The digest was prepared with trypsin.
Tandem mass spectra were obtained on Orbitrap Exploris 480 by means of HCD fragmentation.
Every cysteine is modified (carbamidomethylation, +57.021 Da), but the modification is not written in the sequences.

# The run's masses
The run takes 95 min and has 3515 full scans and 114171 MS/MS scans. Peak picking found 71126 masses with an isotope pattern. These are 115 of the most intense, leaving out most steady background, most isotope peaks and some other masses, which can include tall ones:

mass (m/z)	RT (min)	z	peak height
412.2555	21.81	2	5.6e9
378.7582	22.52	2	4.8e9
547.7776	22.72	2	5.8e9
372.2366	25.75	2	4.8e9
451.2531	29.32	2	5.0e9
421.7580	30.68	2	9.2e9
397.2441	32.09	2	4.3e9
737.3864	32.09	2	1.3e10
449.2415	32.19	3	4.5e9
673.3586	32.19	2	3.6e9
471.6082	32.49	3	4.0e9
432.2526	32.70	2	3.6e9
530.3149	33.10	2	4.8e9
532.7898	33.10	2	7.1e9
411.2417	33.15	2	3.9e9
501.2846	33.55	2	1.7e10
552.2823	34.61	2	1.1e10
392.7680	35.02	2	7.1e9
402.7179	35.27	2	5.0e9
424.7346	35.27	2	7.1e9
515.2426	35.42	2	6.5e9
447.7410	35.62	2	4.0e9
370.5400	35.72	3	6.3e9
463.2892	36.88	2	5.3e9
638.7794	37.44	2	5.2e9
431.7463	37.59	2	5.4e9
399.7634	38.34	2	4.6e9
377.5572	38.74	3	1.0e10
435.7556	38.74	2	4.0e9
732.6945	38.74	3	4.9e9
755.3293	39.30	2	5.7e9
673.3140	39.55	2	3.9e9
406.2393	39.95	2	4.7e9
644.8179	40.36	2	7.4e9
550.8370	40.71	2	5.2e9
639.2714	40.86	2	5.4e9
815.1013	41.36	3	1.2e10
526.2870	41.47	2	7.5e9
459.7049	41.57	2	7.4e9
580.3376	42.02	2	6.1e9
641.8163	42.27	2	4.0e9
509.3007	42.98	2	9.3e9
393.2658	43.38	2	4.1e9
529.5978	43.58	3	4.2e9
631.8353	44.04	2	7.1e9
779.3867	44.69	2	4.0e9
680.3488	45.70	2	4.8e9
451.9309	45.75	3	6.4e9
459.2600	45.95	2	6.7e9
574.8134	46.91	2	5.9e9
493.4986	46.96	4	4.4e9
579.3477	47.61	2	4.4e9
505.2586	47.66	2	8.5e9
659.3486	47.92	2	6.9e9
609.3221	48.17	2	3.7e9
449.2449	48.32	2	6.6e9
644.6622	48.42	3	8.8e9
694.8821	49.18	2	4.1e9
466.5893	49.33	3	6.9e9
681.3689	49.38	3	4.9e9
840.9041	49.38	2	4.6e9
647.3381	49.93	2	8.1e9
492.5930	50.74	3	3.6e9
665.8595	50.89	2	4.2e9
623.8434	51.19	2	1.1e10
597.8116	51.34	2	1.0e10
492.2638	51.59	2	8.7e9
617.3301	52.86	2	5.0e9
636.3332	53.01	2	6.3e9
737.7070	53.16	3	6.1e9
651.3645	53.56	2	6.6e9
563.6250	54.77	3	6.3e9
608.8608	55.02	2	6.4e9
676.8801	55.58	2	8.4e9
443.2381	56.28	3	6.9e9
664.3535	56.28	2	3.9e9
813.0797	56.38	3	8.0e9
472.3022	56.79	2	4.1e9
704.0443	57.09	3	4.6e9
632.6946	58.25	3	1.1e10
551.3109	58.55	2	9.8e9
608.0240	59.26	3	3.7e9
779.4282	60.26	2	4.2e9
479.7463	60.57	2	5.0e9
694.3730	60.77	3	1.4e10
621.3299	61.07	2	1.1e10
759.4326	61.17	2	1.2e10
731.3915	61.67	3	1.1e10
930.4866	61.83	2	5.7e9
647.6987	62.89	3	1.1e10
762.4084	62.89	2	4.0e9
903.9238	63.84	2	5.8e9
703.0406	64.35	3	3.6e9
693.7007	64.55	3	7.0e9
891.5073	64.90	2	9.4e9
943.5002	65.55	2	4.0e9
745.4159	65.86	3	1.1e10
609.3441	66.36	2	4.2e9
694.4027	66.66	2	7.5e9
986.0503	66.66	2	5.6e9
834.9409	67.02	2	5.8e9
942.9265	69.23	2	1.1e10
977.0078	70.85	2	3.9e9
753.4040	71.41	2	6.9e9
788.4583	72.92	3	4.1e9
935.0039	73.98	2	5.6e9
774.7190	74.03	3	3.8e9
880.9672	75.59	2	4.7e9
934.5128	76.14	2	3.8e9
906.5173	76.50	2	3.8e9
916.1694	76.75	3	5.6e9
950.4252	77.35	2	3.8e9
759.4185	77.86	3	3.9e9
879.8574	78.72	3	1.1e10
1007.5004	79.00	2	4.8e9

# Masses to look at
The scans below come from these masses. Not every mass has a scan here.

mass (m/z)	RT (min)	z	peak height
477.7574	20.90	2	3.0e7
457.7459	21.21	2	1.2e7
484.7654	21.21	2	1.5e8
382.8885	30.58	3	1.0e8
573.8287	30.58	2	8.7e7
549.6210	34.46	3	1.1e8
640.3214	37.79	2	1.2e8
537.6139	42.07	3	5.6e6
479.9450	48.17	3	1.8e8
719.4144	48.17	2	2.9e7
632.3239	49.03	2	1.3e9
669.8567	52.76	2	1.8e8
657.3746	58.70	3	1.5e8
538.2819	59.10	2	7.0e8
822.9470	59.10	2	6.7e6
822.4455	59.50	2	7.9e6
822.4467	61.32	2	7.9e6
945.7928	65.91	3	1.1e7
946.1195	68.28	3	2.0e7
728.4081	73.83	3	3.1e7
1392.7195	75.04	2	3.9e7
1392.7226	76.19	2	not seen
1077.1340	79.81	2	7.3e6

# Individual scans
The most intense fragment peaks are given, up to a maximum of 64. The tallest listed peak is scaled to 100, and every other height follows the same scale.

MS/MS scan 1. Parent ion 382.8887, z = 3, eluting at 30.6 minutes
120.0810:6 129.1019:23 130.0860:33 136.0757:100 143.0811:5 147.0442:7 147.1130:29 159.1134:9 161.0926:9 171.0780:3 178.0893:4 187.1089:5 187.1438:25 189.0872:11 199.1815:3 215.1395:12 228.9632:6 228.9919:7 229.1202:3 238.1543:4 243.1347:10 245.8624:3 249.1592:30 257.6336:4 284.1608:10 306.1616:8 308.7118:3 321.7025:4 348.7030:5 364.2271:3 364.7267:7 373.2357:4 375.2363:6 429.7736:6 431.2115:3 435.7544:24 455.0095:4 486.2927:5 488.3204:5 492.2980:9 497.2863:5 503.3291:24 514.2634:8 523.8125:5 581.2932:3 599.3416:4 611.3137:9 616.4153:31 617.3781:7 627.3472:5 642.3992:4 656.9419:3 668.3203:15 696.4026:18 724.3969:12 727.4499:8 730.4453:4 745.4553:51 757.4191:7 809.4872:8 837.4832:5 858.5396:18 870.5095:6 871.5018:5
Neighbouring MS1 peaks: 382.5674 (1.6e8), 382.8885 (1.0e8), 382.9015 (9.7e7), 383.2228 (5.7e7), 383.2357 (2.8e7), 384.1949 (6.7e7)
Possible sequences:
* YILDREPIK 99%
Peaks accounted for: y1-H2O 129.10; y1-NH3 130.09; imm. Y 136.08; y1 147.11; a2 249.16; y5 2+ 321.70; y7 2+ 435.75; y4 486.29; y8 2+ 492.30; internal LDRE 514.26; y5 642.40; y6 757.42; y7 870.51

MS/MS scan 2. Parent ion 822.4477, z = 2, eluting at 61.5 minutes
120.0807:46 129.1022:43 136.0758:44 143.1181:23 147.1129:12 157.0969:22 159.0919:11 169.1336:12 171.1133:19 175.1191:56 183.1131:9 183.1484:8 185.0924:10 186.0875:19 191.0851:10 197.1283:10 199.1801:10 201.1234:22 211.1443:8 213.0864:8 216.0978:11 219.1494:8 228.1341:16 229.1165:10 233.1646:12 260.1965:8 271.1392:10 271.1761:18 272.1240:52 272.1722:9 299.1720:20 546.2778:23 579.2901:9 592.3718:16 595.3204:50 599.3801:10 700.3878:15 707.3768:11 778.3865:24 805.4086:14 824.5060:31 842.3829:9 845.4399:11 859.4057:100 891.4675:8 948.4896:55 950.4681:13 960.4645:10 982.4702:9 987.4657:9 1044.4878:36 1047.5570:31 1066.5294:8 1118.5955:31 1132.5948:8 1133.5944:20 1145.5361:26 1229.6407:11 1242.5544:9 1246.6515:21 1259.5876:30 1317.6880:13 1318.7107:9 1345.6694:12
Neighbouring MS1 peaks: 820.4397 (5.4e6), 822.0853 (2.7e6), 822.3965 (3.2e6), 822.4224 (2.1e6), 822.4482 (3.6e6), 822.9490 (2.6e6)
Possible sequences:
* VGVAAQAVGIAQGAFER 98%
Peaks accounted for: imm. F 120.08; a2 129.10; b2 157.10; y1 175.12; internal GVA 228.13; internal AAQ 271.14; internal QAV 299.17; y5 579.29; y7 778.39; y8 891.47; y9 948.49; y10 1047.56; y11 1118.60; y12 1246.65; y13 1317.69

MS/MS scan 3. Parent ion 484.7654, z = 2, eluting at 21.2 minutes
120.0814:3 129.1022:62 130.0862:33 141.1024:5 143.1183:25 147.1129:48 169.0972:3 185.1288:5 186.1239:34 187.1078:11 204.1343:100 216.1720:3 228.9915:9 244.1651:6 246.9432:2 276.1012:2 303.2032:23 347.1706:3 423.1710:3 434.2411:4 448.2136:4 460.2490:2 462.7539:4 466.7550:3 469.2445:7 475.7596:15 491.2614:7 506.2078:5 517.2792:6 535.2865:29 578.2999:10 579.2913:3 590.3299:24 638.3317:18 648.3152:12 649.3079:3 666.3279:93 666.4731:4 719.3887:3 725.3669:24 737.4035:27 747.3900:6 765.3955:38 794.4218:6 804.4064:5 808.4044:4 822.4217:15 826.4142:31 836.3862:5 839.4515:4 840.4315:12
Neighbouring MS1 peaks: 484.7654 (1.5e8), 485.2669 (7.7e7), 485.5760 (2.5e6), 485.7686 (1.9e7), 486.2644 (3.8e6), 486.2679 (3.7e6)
Possible sequences:
* K(me)TFSGMVGK 90%
Peaks accounted for: imm. F 120.08; y1-H2O 129.10; y1-NH3 130.09; y1 147.11; y2-H2O 186.12; y2-NH3 187.11; y2 204.13; a2 216.17; b2 244.17; internal SGM 276.10; y3 303.20; internal FSGM 423.17; y4 434.24; b4-H2O 460.25; p-H2O 2+ 475.76; y5 491.26; b5-H2O 517.28; b5 535.29; y6 578.30; a6 638.33; b6-H2O 648.32; b6-NH3 649.31; b6 666.33; y7 725.37; a7 737.40; b7-H2O 747.39; b7 765.40; a8 794.42; b8-H2O 804.41; y8-H2O 808.40; b8 822.42; y8 826.41

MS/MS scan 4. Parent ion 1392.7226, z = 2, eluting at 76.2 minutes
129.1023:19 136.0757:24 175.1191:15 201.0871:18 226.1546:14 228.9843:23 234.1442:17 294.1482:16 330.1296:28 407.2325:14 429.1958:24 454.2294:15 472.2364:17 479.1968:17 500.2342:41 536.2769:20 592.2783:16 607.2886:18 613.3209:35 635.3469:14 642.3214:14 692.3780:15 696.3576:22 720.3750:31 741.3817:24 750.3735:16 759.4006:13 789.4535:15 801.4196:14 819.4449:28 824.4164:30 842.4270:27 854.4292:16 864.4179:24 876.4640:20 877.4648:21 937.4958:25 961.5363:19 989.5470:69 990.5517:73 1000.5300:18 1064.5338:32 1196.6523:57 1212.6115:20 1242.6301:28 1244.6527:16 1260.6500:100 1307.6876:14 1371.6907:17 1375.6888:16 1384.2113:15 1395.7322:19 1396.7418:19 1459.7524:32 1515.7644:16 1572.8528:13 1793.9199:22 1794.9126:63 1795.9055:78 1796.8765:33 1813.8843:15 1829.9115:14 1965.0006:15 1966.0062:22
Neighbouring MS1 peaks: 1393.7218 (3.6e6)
Possible sequences:
* AEEVALQTIQEIAQPISIN(deam)DVELMK via the M+1 peak 60%
* AEEVALQTIQEIAQ(deam)PISINDVELMK via the M+1 peak 5%
Fragments explained for the first candidate: y1-H2O 129.10; b2 201.09; b3 330.13; b4 429.20; b5 500.23; b6 613.32; b7 741.38; b8-H2O 824.42; b8 842.43; b9-H2O 937.50; b11 1212.61; y11-NH3 1242.63; b12-H2O 1307.69; b13 1396.74

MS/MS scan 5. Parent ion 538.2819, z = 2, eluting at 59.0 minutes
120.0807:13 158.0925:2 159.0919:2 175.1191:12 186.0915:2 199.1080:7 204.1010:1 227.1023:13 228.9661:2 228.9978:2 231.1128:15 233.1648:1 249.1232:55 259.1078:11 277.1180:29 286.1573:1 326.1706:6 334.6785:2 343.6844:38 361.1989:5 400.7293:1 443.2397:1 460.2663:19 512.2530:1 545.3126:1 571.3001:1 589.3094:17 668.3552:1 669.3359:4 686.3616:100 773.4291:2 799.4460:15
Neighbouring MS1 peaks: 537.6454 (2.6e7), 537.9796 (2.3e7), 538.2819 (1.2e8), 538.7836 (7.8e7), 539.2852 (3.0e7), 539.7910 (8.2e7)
Possible sequences:
* EFLPEVWR 99%
Peaks accounted for: imm. F 120.08; y1-NH3 158.09; imm. W 159.09; y1 175.12; internal PE-CO 199.11; internal PE 227.10; a2 249.12; b2-H2O 259.11; b2 277.12; internal VW 286.16; internal PEV 326.17; y5-H2O 2+ 334.68; y5 2+ 343.68; y2 361.20; y3-NH3 443.24; y3 460.27; internal PEVW 512.25; y4-H2O 571.30; y4 589.31; y5-H2O 668.36; y5-NH3 669.34; y5 686.36; y6 799.45

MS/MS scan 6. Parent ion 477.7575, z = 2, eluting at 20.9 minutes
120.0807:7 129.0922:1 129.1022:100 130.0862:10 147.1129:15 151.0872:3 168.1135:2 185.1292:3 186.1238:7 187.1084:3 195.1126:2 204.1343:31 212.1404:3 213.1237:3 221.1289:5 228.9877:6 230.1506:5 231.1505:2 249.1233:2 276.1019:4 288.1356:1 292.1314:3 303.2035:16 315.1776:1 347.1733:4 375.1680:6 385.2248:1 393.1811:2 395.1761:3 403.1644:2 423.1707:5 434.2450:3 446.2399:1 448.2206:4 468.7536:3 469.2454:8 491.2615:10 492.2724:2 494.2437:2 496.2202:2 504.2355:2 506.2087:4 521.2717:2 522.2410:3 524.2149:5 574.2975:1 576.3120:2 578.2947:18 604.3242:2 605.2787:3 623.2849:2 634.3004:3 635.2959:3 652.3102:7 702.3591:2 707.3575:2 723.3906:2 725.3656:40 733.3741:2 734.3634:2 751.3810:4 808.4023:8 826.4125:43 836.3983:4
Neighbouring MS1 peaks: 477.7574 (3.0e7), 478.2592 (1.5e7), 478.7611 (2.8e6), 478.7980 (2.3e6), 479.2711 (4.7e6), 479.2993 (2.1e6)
Relative to scan 3, this peptide measures about 14.02 Da lighter. Shared peaks include scan 3's y1, y2, y3, y4, y5, y6, y7 and y8. Shifted by that mass: that scan's b2 to 230.15, b5 to 521.27, b6 to 652.31, b7 to 751.38, b8 to 808.40.
Possible sequences:
* KTFSGMVGK 99%
Peaks accounted for: imm. F 120.08; y1-H2O 129.10; y1-NH3 130.09; y1 147.11; y2-H2O 186.12; y2-NH3 187.11; y2 204.13; b2-H2O 212.14; b2-NH3 213.12; internal TF-CO 221.13; b2 230.15; internal TF 249.12; internal SGM 276.10; internal GMV 288.14; internal FSG 292.13; y3 303.20; internal SGMV 375.17; internal FSGM 423.17; y4 434.25; b4-H2O 446.24; p-H2O 2+ 468.75; p-NH3 2+ 469.25; y5 491.26; b5 521.27; y6 578.29; b6-H2O 634.30; b6 652.31; y7-H2O 707.36; a7 723.39; y7 725.37; b7-H2O 733.37; b7 751.38; b8 808.40; y8 826.41

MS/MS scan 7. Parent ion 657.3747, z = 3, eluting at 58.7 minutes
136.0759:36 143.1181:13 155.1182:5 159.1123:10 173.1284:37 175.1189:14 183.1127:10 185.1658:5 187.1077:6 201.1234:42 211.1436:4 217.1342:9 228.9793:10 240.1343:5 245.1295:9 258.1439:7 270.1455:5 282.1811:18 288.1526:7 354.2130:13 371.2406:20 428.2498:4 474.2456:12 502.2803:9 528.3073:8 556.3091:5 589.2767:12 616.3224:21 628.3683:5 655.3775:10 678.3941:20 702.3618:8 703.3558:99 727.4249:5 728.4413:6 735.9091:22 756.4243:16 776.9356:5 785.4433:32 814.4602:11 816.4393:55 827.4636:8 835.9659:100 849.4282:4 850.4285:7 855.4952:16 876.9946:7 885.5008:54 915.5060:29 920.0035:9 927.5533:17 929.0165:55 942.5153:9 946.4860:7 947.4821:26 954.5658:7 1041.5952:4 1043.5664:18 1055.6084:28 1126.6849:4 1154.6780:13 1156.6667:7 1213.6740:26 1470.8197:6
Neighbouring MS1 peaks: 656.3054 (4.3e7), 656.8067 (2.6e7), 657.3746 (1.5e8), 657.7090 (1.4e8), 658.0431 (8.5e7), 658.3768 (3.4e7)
Possible sequences:
* LSVTVDRGLQVISNMPVK(me) 40%
Peaks accounted for: y1-H2O 143.12; a2 173.13; b2-H2O 183.11; b2 201.12; b3-H2O 282.18; internal QVIS 428.25; y12 2+ 678.39; y13 2+ 735.91; y14-NH3 2+ 776.94; y14 2+ 785.44; y15 2+ 835.97; y16-NH3 2+ 876.99; y16 2+ 885.50; y17-H2O 2+ 920.00; y17 2+ 929.02; y13 1470.82

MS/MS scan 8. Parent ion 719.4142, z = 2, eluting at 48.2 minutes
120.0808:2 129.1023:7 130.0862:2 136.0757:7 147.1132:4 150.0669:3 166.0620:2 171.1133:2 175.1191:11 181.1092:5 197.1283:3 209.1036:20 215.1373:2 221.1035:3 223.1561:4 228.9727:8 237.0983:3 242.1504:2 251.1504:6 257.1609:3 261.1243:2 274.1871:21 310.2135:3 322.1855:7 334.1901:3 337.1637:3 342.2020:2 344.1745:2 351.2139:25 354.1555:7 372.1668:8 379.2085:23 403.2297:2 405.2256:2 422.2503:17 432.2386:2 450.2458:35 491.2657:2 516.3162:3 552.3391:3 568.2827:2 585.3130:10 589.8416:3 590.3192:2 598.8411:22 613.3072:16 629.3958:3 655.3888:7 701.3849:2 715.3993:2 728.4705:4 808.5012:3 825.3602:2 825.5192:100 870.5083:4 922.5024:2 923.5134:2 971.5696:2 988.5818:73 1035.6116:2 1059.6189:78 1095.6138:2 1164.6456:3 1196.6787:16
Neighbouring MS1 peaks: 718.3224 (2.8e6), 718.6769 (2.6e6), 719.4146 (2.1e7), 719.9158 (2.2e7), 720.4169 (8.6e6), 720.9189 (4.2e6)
Possible sequences:
* GALHAYPVLLEVR 99%
Peaks accounted for: imm. Y 136.08; y1 175.12; internal HA-CO 181.11; internal PV 197.13; internal HA 209.10; internal LH-CO 223.16; b3 242.15; internal LH 251.15; y2-NH3 257.16; internal YP 261.12; y2 274.19; internal PVL 310.21; internal ALH 322.19; internal LEV 342.20; a4 351.21; internal HAY 372.17; b4 379.21; y3 403.23; b8 2+ 405.23; a5 422.25; b5-H2O 432.24; b5 450.25; y4 516.32; internal PVLLE 552.34; a6 585.31; y10-H2O 2+ 589.84; y10-NH3 2+ 590.32; y10 2+ 598.84; b6 613.31; y5 629.40; y11 2+ 655.39; y6 728.47; y7-NH3 808.50; y7 825.52; b9 922.50; b9 isotope 923.51; y8-NH3 971.57; y8 988.58; b10 1035.61; y9 1059.62; b11 1164.65; y10 1196.68

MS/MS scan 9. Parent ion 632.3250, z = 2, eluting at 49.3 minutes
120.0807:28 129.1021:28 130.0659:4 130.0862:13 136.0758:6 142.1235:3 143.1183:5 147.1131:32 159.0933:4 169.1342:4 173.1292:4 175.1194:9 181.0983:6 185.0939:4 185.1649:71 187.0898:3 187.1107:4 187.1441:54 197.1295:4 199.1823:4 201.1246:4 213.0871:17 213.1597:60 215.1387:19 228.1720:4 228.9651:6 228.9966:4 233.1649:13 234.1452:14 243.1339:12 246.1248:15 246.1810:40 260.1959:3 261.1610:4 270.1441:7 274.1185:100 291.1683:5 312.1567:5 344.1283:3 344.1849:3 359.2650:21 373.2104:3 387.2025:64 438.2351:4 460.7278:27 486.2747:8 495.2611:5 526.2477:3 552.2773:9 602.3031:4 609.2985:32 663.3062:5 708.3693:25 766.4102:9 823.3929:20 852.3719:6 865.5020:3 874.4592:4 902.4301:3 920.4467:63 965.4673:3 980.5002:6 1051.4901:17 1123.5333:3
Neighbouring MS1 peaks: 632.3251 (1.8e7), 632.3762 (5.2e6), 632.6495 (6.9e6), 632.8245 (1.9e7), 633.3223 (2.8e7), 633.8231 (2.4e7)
Possible sequences:
* VIMPDVGGGFGSK 99%
Peaks accounted for: imm. F 120.08; y1-H2O 129.10; y1-NH3 130.09; y1 147.11; internal PD-CO 185.09; a2 185.16; internal PD 213.09; b2 213.16; y2 234.15; y3 291.17; internal PDV 312.16; internal MPD 344.13; y4 438.24; y10 2+ 460.73; y5 495.26; y11 2+ 526.25; y6 552.28; y7 609.30; y8 708.37; y9 823.39; y10-H2O 902.43; y10 920.45; y11 1051.49

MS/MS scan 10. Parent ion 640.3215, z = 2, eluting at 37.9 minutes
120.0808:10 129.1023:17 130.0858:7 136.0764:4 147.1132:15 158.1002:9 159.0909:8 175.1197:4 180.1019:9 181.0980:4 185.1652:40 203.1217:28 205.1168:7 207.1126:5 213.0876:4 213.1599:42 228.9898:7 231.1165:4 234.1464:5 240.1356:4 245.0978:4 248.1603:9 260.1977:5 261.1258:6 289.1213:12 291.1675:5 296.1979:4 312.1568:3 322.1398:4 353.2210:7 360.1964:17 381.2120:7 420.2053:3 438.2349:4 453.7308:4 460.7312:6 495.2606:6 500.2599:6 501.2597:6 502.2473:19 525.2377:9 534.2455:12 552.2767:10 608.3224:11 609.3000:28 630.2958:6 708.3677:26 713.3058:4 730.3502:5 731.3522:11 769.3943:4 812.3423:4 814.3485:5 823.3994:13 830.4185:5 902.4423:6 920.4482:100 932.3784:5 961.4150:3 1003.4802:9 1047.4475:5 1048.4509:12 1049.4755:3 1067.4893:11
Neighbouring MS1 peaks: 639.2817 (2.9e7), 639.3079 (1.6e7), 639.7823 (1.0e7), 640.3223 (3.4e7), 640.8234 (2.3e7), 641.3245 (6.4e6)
Against scan 9, this peptide measures about 15.99 Da heavier. The peaks in common include that scan's y4, y5, y6, y7, y8, y9, y10 and y10 2+. Moved by the same mass, divided by the ion's charge: that scan's y11 to 1067.49, y11 2+ to 534.25.
Possible sequences:
* VIM(ox)PDVGGGFGSK 99%
Peaks accounted for: imm. F 120.08; y1-H2O 129.10; y1-NH3 130.09; y1 147.11; a2 185.17; internal PD 213.09; b2 213.16; y2 234.15; internal M(ox)P 245.10; internal IM(ox) 261.13; y3 291.17; b3-CH4SO 296.20; internal PDV 312.16; b3 360.20; y4 438.23; y10 2+ 460.73; y5 495.26; y11-CH4SO 2+ 502.25; y11-H2O 2+ 525.24; y11 2+ 534.25; y6 552.28; p-CH4SO 2+ 608.32; y7 609.30; y8 708.37; y9 823.40; y10-H2O 902.44; y10 920.45; y11-CH4SO 1003.48; y11-H2O 1049.48; y11 1067.49

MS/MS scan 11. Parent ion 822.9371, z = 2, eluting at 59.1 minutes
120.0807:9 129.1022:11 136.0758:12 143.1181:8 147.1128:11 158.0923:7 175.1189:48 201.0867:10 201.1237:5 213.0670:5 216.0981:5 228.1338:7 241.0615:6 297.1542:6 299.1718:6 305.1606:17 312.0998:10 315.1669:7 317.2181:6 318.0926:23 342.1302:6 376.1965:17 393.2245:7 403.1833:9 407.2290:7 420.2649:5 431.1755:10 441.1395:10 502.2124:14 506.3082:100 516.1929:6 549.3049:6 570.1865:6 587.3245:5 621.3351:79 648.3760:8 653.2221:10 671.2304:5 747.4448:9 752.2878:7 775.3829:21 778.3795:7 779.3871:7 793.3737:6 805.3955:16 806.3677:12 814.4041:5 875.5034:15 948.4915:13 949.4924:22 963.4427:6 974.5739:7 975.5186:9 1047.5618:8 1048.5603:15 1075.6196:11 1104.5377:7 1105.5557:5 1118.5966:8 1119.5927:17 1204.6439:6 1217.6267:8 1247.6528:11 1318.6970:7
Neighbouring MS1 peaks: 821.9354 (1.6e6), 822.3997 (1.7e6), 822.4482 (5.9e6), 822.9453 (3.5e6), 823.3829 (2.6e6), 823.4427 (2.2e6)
Against scan 2, this peptide measures about 0.98 Da heavier. Recurring here: scan 2's y1, y7, y9, y10 and y11. Shifted by that mass: scan 2's y12 to 1247.65.
Possible sequences:
* VGVAAQ(deam)AVGIAQGAFER 85%
Peaks accounted for: imm. F 120.08; a2 129.10; y1-NH3 158.09; y1 175.12; y7 778.38; y7 isotope 779.39; y9 948.49; y10 1047.56; y11 1118.60; y12 1247.65

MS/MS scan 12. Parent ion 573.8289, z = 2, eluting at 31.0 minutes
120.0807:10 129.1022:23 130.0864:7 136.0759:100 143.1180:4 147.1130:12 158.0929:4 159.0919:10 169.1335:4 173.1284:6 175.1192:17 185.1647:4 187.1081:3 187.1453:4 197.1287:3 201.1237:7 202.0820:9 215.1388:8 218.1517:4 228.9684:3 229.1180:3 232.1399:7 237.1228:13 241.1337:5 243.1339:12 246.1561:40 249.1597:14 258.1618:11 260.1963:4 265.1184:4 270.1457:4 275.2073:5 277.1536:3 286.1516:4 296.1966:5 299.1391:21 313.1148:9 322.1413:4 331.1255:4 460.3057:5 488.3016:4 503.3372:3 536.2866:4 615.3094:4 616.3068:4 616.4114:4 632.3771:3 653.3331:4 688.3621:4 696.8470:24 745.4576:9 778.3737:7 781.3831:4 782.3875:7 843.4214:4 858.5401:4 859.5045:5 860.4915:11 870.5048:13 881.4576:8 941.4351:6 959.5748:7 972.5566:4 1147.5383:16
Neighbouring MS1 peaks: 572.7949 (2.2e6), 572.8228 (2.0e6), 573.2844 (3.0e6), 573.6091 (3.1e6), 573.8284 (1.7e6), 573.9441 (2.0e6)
Possible sequences:
* YILDREPIK 90%
Peaks accounted for: y1-H2O 129.10; y1-NH3 130.09; imm. Y 136.08; y1 147.11; a2 249.16; y2 260.20; b2 277.15; y7 870.50

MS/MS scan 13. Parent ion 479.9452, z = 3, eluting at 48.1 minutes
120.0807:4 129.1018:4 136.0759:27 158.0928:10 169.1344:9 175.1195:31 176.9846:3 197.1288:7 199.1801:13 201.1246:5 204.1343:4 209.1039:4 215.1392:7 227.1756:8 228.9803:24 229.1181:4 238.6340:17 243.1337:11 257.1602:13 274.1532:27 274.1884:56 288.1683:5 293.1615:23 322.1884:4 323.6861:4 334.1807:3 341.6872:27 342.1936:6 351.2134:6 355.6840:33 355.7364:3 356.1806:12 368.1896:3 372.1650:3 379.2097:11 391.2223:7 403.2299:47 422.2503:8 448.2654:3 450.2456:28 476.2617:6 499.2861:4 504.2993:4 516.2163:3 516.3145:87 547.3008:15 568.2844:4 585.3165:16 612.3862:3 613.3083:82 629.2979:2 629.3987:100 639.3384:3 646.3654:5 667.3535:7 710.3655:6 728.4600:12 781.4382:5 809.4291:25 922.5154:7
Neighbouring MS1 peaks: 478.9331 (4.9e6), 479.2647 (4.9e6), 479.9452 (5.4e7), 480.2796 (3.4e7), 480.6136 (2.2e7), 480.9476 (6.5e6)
Same neutral mass as scan 8, in a different charge state and at about the same time. The peaks in common include scan 8's b6, b9, y1, y2, y3, y4, y5 and y6.
Possible sequences:
* GALHAYPVLLEVR 99%
Peaks accounted for: imm. Y 136.08; y1-NH3 158.09; internal PV-CO 169.13; y1 175.12; internal PV 197.13; internal LL-CO 199.18; internal EV-CO 201.12; internal HA 209.10; internal LE-CO 215.14; internal LL 227.18; internal EV 229.12; internal LE 243.13; y2-NH3 257.16; y2 274.19; internal ALH 322.19; a4 351.21; b7 2+ 355.68; y6-H2O 2+ 355.74; internal HAY 372.17; b4 379.21; y3 403.23; a5 422.25; b5 450.25; y4-NH3 499.29; y4 516.31; a6 585.32; b6 613.31; y5 629.40; b7 710.37; y6 728.46; a8 781.44; b8 809.43; b9 922.52

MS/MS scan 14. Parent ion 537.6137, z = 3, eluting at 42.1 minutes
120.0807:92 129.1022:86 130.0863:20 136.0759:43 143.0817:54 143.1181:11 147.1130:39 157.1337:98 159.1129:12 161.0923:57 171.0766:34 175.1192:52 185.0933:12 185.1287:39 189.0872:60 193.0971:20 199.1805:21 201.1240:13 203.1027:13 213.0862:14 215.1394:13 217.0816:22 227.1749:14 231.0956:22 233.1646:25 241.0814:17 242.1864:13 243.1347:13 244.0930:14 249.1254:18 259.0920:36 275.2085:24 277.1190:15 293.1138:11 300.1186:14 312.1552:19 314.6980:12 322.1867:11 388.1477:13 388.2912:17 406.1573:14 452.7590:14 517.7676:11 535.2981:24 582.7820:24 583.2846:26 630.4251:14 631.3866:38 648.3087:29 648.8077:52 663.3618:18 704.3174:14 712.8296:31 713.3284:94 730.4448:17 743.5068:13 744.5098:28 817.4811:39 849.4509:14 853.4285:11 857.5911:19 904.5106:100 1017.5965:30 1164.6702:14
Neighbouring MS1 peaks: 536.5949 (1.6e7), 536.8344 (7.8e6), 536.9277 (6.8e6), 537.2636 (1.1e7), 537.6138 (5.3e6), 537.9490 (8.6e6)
Possible sequences:
* STEEFLSSVNELKK 99%
Peaks accounted for: imm. F 120.08; y1-H2O 129.10; y1-NH3 130.09; y1 147.11; a2 161.09; b2-H2O 171.08; b2 189.09; y2 275.21; b3-H2O 300.12; y3 388.29; y8 2+ 452.76; y6 730.44; y7 817.48; y8 904.51; y9 1017.60; y10 1164.67

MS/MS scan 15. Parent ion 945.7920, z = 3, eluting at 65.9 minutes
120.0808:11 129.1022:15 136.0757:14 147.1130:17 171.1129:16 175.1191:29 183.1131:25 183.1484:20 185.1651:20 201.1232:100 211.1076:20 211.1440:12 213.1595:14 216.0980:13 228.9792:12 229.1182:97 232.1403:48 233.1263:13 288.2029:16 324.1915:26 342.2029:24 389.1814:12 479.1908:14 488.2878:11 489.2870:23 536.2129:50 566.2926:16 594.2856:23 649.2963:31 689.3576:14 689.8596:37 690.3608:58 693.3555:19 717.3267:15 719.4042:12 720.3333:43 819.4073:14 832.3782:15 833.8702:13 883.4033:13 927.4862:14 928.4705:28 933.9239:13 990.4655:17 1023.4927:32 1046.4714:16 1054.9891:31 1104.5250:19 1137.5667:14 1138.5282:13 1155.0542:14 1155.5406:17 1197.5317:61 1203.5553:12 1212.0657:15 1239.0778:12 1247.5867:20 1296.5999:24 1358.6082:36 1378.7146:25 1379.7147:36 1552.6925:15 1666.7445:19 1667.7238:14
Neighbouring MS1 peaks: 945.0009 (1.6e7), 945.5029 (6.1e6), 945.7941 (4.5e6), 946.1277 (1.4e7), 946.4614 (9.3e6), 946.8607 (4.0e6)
Possible sequences:
* EVIANTVELTVNGHGYDGFVALGGCDK 99%
Peaks accounted for: imm. F 120.08; y1-H2O 129.10; imm. Y 136.08; y1 147.11; internal VA 171.11; internal VI-CO 185.17; a2 201.12; b2-H2O 211.11; internal VI 213.16; internal NT 216.10; b2 229.12; b3-H2O 324.19; b3 342.20; y4 479.19; y5 536.21; y6 649.30; y7 720.33; y8 819.41; y16 2+ 833.87; y17 2+ 883.40; y18 2+ 933.92; y19 2+ 990.47; y10 1023.49; y20-NH3 2+ 1046.47; y20 2+ 1054.99; y21 2+ 1104.53; y11 1138.53; y22 2+ 1155.05; y23-NH3 2+ 1203.56; y23 2+ 1212.07; y24-NH3 2+ 1239.08; y24 2+ 1247.59; y13 1358.61; y15 1552.69; y16 1666.74

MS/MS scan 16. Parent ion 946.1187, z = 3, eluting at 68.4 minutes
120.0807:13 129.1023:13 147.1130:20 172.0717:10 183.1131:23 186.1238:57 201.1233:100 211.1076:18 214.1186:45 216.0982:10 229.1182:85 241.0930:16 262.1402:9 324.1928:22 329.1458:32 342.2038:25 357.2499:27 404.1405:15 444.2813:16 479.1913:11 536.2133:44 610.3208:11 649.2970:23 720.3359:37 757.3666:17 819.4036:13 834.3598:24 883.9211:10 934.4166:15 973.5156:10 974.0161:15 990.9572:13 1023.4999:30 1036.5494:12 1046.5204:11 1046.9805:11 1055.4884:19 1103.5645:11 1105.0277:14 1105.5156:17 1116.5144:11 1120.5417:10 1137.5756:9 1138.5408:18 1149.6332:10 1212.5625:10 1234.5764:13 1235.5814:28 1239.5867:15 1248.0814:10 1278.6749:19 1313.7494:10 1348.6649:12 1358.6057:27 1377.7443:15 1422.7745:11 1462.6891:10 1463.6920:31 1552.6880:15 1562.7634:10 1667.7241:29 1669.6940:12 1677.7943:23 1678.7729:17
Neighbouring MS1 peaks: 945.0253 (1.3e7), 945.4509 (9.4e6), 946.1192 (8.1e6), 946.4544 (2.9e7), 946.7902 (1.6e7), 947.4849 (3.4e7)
Relative to scan 15, this peptide measures about 0.98 Da heavier. The peaks in common include scan 15's y4, y5, y6, y7, y8, y10, y13 and y15. Shifted by that mass, divided by the ion's charge: that scan's y16 to 1667.72, y16 2+ to 834.36, y18 2+ to 934.42, y19 2+ to 990.96, y20 2+ to 1055.49.
Possible sequences:
* EVIANTVELTVN(deam)GHGYDGFVALGGCDK 98%
Peaks accounted for: imm. F 120.08; y1-H2O 129.10; y1 147.11; a2 201.12; b2-H2O 211.11; internal NT 216.10; b2 229.12; y2 262.14; b3-H2O 324.19; b3 342.20; y4 479.19; y5 536.21; b6-H2O 610.32; y6 649.30; y7 720.34; y8 819.40; y16 2+ 834.36; y18 2+ 934.42; y19 2+ 990.96; y10 1023.50; y20-NH3 2+ 1046.98; y20 2+ 1055.49; y21 2+ 1105.03; y23 2+ 1212.56; y24 2+ 1248.08; y13 1358.61; y15 1552.69; y16 1667.72

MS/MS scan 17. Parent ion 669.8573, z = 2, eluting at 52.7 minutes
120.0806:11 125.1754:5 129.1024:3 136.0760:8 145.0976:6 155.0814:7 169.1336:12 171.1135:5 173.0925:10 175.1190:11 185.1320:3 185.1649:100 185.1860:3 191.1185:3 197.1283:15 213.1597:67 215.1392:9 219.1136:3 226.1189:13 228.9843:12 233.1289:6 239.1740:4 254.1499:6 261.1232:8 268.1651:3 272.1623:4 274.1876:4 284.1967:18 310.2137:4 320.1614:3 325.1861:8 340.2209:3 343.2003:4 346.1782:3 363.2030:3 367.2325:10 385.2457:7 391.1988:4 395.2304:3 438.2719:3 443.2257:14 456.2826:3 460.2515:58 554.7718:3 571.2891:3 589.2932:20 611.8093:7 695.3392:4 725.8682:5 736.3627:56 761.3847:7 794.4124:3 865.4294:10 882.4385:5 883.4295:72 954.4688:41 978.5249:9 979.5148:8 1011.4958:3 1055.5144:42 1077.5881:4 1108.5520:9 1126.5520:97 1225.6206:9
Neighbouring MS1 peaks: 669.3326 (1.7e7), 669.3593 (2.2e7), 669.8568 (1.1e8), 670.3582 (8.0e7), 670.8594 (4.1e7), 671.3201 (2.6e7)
Possible sequences:
* IVATAFFEPSTR 99%
Peaks accounted for: imm. F 120.08; internal AT-CO 145.10; internal AT-H2O 155.08; internal VA 171.11; internal AT 173.09; y1 175.12; a2 185.16; internal AF-CO 191.12; b2 213.16; internal AF 219.11; internal VAT-H2O 254.15; internal VAT 272.16; b3 284.20; internal TAF 320.16; internal VATA 343.20; y3 363.20; b4-H2O 367.23; b4 385.25; internal ATAF 391.20; b5-H2O 438.27; y4-NH3 443.23; b5 456.28; y4 460.25; y10-H2O 2+ 554.77; y5-H2O 571.29; y5 589.29; y6 736.36; y7 883.43; y8 954.47; y9 1055.51; y10-H2O 1108.55; y10 1126.55; y11 1225.62

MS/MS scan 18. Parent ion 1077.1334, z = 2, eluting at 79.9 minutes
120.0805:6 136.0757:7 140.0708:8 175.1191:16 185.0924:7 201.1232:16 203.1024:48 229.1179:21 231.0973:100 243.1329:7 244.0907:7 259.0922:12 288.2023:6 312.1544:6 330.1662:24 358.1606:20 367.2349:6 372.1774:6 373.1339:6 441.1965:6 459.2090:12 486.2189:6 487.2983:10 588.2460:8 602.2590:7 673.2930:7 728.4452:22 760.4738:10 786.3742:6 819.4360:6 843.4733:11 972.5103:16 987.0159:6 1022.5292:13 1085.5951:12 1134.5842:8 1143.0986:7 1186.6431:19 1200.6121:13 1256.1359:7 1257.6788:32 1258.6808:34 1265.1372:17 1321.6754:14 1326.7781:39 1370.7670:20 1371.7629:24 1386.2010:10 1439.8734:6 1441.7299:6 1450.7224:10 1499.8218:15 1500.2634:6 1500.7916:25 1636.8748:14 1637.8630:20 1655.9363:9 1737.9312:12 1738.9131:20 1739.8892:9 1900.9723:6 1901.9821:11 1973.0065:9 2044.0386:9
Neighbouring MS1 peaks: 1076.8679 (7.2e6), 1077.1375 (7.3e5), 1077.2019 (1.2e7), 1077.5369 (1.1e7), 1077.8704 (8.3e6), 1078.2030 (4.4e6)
Possible sequences:
* ALSLISELPQDLLPLLYVR 85%
Peaks accounted for: imm. Y 136.08; y1 175.12; b4-H2O 367.23; y6 760.47; y11 1326.78; y12 1439.87; y14 1655.94

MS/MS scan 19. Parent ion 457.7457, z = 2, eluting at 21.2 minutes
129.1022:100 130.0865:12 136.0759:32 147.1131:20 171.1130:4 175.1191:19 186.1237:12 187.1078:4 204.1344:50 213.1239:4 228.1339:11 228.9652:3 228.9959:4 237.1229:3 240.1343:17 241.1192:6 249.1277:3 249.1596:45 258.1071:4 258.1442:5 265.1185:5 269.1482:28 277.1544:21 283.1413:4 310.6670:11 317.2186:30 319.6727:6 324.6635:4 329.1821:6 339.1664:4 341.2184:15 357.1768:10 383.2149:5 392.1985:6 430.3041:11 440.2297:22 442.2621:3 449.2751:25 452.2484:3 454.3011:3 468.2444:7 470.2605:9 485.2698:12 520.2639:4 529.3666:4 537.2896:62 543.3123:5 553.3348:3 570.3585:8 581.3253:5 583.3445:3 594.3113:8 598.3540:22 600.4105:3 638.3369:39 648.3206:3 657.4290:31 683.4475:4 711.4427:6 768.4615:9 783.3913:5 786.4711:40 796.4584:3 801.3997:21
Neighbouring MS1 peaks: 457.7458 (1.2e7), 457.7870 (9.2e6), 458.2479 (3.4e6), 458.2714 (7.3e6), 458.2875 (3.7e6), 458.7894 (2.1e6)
Possible sequences:
* IYTPGHAR 99%
Peaks accounted for: imm. Y 136.08; y1 175.12; a2 249.16; y5 2+ 269.15; b2 277.15; y6-H2O 2+ 310.67; y6 2+ 319.67; y3 383.21; y7-H2O 2+ 392.20; y5-NH3 520.26; y5 537.29; y6 638.34; y7-H2O 783.39; y7 801.40

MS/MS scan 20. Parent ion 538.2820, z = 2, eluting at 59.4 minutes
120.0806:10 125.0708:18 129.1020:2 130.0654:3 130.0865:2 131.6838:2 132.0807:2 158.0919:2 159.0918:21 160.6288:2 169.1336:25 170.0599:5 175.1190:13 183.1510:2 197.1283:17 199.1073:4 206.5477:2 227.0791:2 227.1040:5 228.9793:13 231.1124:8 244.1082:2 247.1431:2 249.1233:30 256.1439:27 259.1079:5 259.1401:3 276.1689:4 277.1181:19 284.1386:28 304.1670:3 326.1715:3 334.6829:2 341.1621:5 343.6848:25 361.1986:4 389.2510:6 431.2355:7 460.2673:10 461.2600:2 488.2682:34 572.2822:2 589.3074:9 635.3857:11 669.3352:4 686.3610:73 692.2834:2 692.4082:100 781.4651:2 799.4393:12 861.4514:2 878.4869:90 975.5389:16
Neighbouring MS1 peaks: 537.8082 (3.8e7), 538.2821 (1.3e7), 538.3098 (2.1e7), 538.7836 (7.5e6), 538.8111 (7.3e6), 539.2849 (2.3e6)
Same precursor as scan 5 and at about the same time. Shared peaks include that scan's b2, y1, y2, y3, y4, y5, y5 2+ and y6.
Possible sequences:
* EFLPEVWR 99%
Peaks accounted for: imm. F 120.08; y1-NH3 158.09; imm. W 159.09; y1 175.12; a2 249.12; b2-H2O 259.11; b2 277.12; internal PEV 326.17; y5-H2O 2+ 334.68; y5 2+ 343.68; y2 361.20; y3 460.27; y4-NH3 572.28; y4 589.31; y5-NH3 669.34; y5 686.36; y6 799.44
Probably mixed in: VPWGFVITR/2 at m/z 537.81, with b2 197.13; y2 276.17; y3 389.25; y5 635.39; y6 692.41; y7 878.49; y8 975.54

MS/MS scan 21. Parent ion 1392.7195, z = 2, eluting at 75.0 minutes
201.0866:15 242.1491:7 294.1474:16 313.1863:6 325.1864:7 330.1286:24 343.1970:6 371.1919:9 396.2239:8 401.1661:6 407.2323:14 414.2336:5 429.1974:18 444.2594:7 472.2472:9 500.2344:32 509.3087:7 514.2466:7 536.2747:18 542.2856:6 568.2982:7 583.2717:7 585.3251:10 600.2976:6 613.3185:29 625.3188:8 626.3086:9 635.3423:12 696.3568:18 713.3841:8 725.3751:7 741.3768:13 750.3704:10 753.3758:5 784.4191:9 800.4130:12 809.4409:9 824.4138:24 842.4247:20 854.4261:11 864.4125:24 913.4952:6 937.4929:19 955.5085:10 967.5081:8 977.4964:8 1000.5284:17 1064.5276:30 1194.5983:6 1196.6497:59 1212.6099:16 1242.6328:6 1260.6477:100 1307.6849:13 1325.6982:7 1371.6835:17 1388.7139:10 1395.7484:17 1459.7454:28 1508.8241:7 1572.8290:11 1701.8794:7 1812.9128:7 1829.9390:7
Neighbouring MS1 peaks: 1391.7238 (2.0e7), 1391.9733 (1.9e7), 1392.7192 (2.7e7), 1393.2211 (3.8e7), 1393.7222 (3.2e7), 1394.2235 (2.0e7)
Possible sequences:
* AEEVALQTIQEIAQPISIN(deam)DVELMK via the M+1 peak 80%
* AEEVALQTIQEIAQ(deam)PISINDVELMK via the M+1 peak 5%
Fragments explained for the first candidate: b2 201.09; internal ALQ 313.19; internal LQT-H2O 325.19; b3 330.13; internal LQT 343.20; internal IQE 371.19; internal ALQT 414.23; b4 429.20; b5 500.23; a6 585.33; b6 613.32; a7 713.38; b7 741.38; b8-H2O 824.41; b8 842.42; b9-H2O 937.49; b9 955.51; b11-H2O 1194.60; b11 1212.61; y11-NH3 1242.63; b12-H2O 1307.68; b12 1325.70

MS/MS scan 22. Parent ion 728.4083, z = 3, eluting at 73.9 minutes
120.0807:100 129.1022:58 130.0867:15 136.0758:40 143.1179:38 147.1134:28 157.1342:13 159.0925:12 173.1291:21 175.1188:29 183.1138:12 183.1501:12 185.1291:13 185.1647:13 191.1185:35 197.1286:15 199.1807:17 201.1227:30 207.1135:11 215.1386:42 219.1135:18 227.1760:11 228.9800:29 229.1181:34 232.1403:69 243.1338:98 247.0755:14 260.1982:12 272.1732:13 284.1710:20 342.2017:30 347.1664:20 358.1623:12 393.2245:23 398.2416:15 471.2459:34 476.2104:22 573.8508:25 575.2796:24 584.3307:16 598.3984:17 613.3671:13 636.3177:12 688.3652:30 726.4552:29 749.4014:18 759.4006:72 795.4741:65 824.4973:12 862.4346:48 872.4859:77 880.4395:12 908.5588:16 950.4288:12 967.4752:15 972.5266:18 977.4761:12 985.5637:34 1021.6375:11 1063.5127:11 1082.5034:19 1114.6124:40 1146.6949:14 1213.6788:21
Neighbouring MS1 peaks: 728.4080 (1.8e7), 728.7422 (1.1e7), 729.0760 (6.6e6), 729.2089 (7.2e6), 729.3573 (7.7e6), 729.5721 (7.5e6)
Possible sequences:
* LKVPLLSDQVIDPNSLFER 50%
* LSWKINDDILSFYKSLIK 15%
Fragments explained for the first candidate: imm. F 120.08; y1 175.12; y7 862.43; y8 977.48

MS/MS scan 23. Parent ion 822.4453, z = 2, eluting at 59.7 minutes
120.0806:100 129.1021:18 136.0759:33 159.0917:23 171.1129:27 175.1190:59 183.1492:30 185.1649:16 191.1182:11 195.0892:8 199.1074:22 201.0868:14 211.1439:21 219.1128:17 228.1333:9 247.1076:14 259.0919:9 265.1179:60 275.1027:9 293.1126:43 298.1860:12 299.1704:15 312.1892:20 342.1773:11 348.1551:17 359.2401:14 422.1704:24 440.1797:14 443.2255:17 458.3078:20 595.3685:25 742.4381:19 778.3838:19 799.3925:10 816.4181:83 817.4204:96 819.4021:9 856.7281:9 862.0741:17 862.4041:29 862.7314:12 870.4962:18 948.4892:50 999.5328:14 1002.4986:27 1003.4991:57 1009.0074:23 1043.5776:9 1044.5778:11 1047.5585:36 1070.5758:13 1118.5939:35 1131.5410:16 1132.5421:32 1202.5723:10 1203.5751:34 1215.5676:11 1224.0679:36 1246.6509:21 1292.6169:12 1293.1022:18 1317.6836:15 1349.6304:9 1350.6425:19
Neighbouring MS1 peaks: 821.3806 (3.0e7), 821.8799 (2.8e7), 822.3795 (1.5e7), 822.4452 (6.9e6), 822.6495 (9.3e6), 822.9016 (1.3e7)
Same precursor as scan 2, but 2 min earlier. Shared peaks include scan 2's y1, y7, y9, y10, y11, y12 and y13.
Possible sequences:
* VGVAAQAVGIAQGAFER 90%
Peaks accounted for: imm. F 120.08; a2 129.10; y1 175.12; internal GVA 228.13; internal QAV 299.17; internal AAQA 342.18; internal AFE 348.16; y7 778.38; y9 948.49; y10 1047.56; y11 1118.59; y12 1246.65; y13 1317.68

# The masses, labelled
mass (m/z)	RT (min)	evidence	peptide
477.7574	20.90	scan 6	KTFSGMVGK
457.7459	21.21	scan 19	IYTPGHAR
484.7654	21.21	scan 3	K(me)TFSGMVGK
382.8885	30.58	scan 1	YILDREPIK
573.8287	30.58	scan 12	YILDREPIK
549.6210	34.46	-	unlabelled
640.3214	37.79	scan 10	VIM(ox)PDVGGGFGSK
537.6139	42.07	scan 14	STEEFLSSVNELKK
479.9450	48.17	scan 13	GALHAYPVLLEVR
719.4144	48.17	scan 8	GALHAYPVLLEVR
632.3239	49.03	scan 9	VIMPDVGGGFGSK
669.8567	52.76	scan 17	IVATAFFEPSTR
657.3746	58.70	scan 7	LSVTVDRGLQVISNMPVK(me) (only a guess)
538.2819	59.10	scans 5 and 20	EFLPEVWR
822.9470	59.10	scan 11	VGVAAQ(deam)AVGIAQGAFER
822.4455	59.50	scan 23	VGVAAQAVGIAQGAFER
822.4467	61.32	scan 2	VGVAAQAVGIAQGAFER
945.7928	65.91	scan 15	EVIANTVELTVNGHGYDGFVALGGCDK
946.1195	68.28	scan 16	EVIANTVELTVN(deam)GHGYDGFVALGGCDK
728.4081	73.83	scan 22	LKVPLLSDQVIDPNSLFER (uncertain)
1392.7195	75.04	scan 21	AEEVALQTIQEIAQPISIN(deam)DVELMK via the M+1 peak (uncertain)
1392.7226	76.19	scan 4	AEEVALQTIQEIAQPISIN(deam)DVELMK via the M+1 peak (uncertain)
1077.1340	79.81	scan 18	ALSLISELPQDLLPLLYVR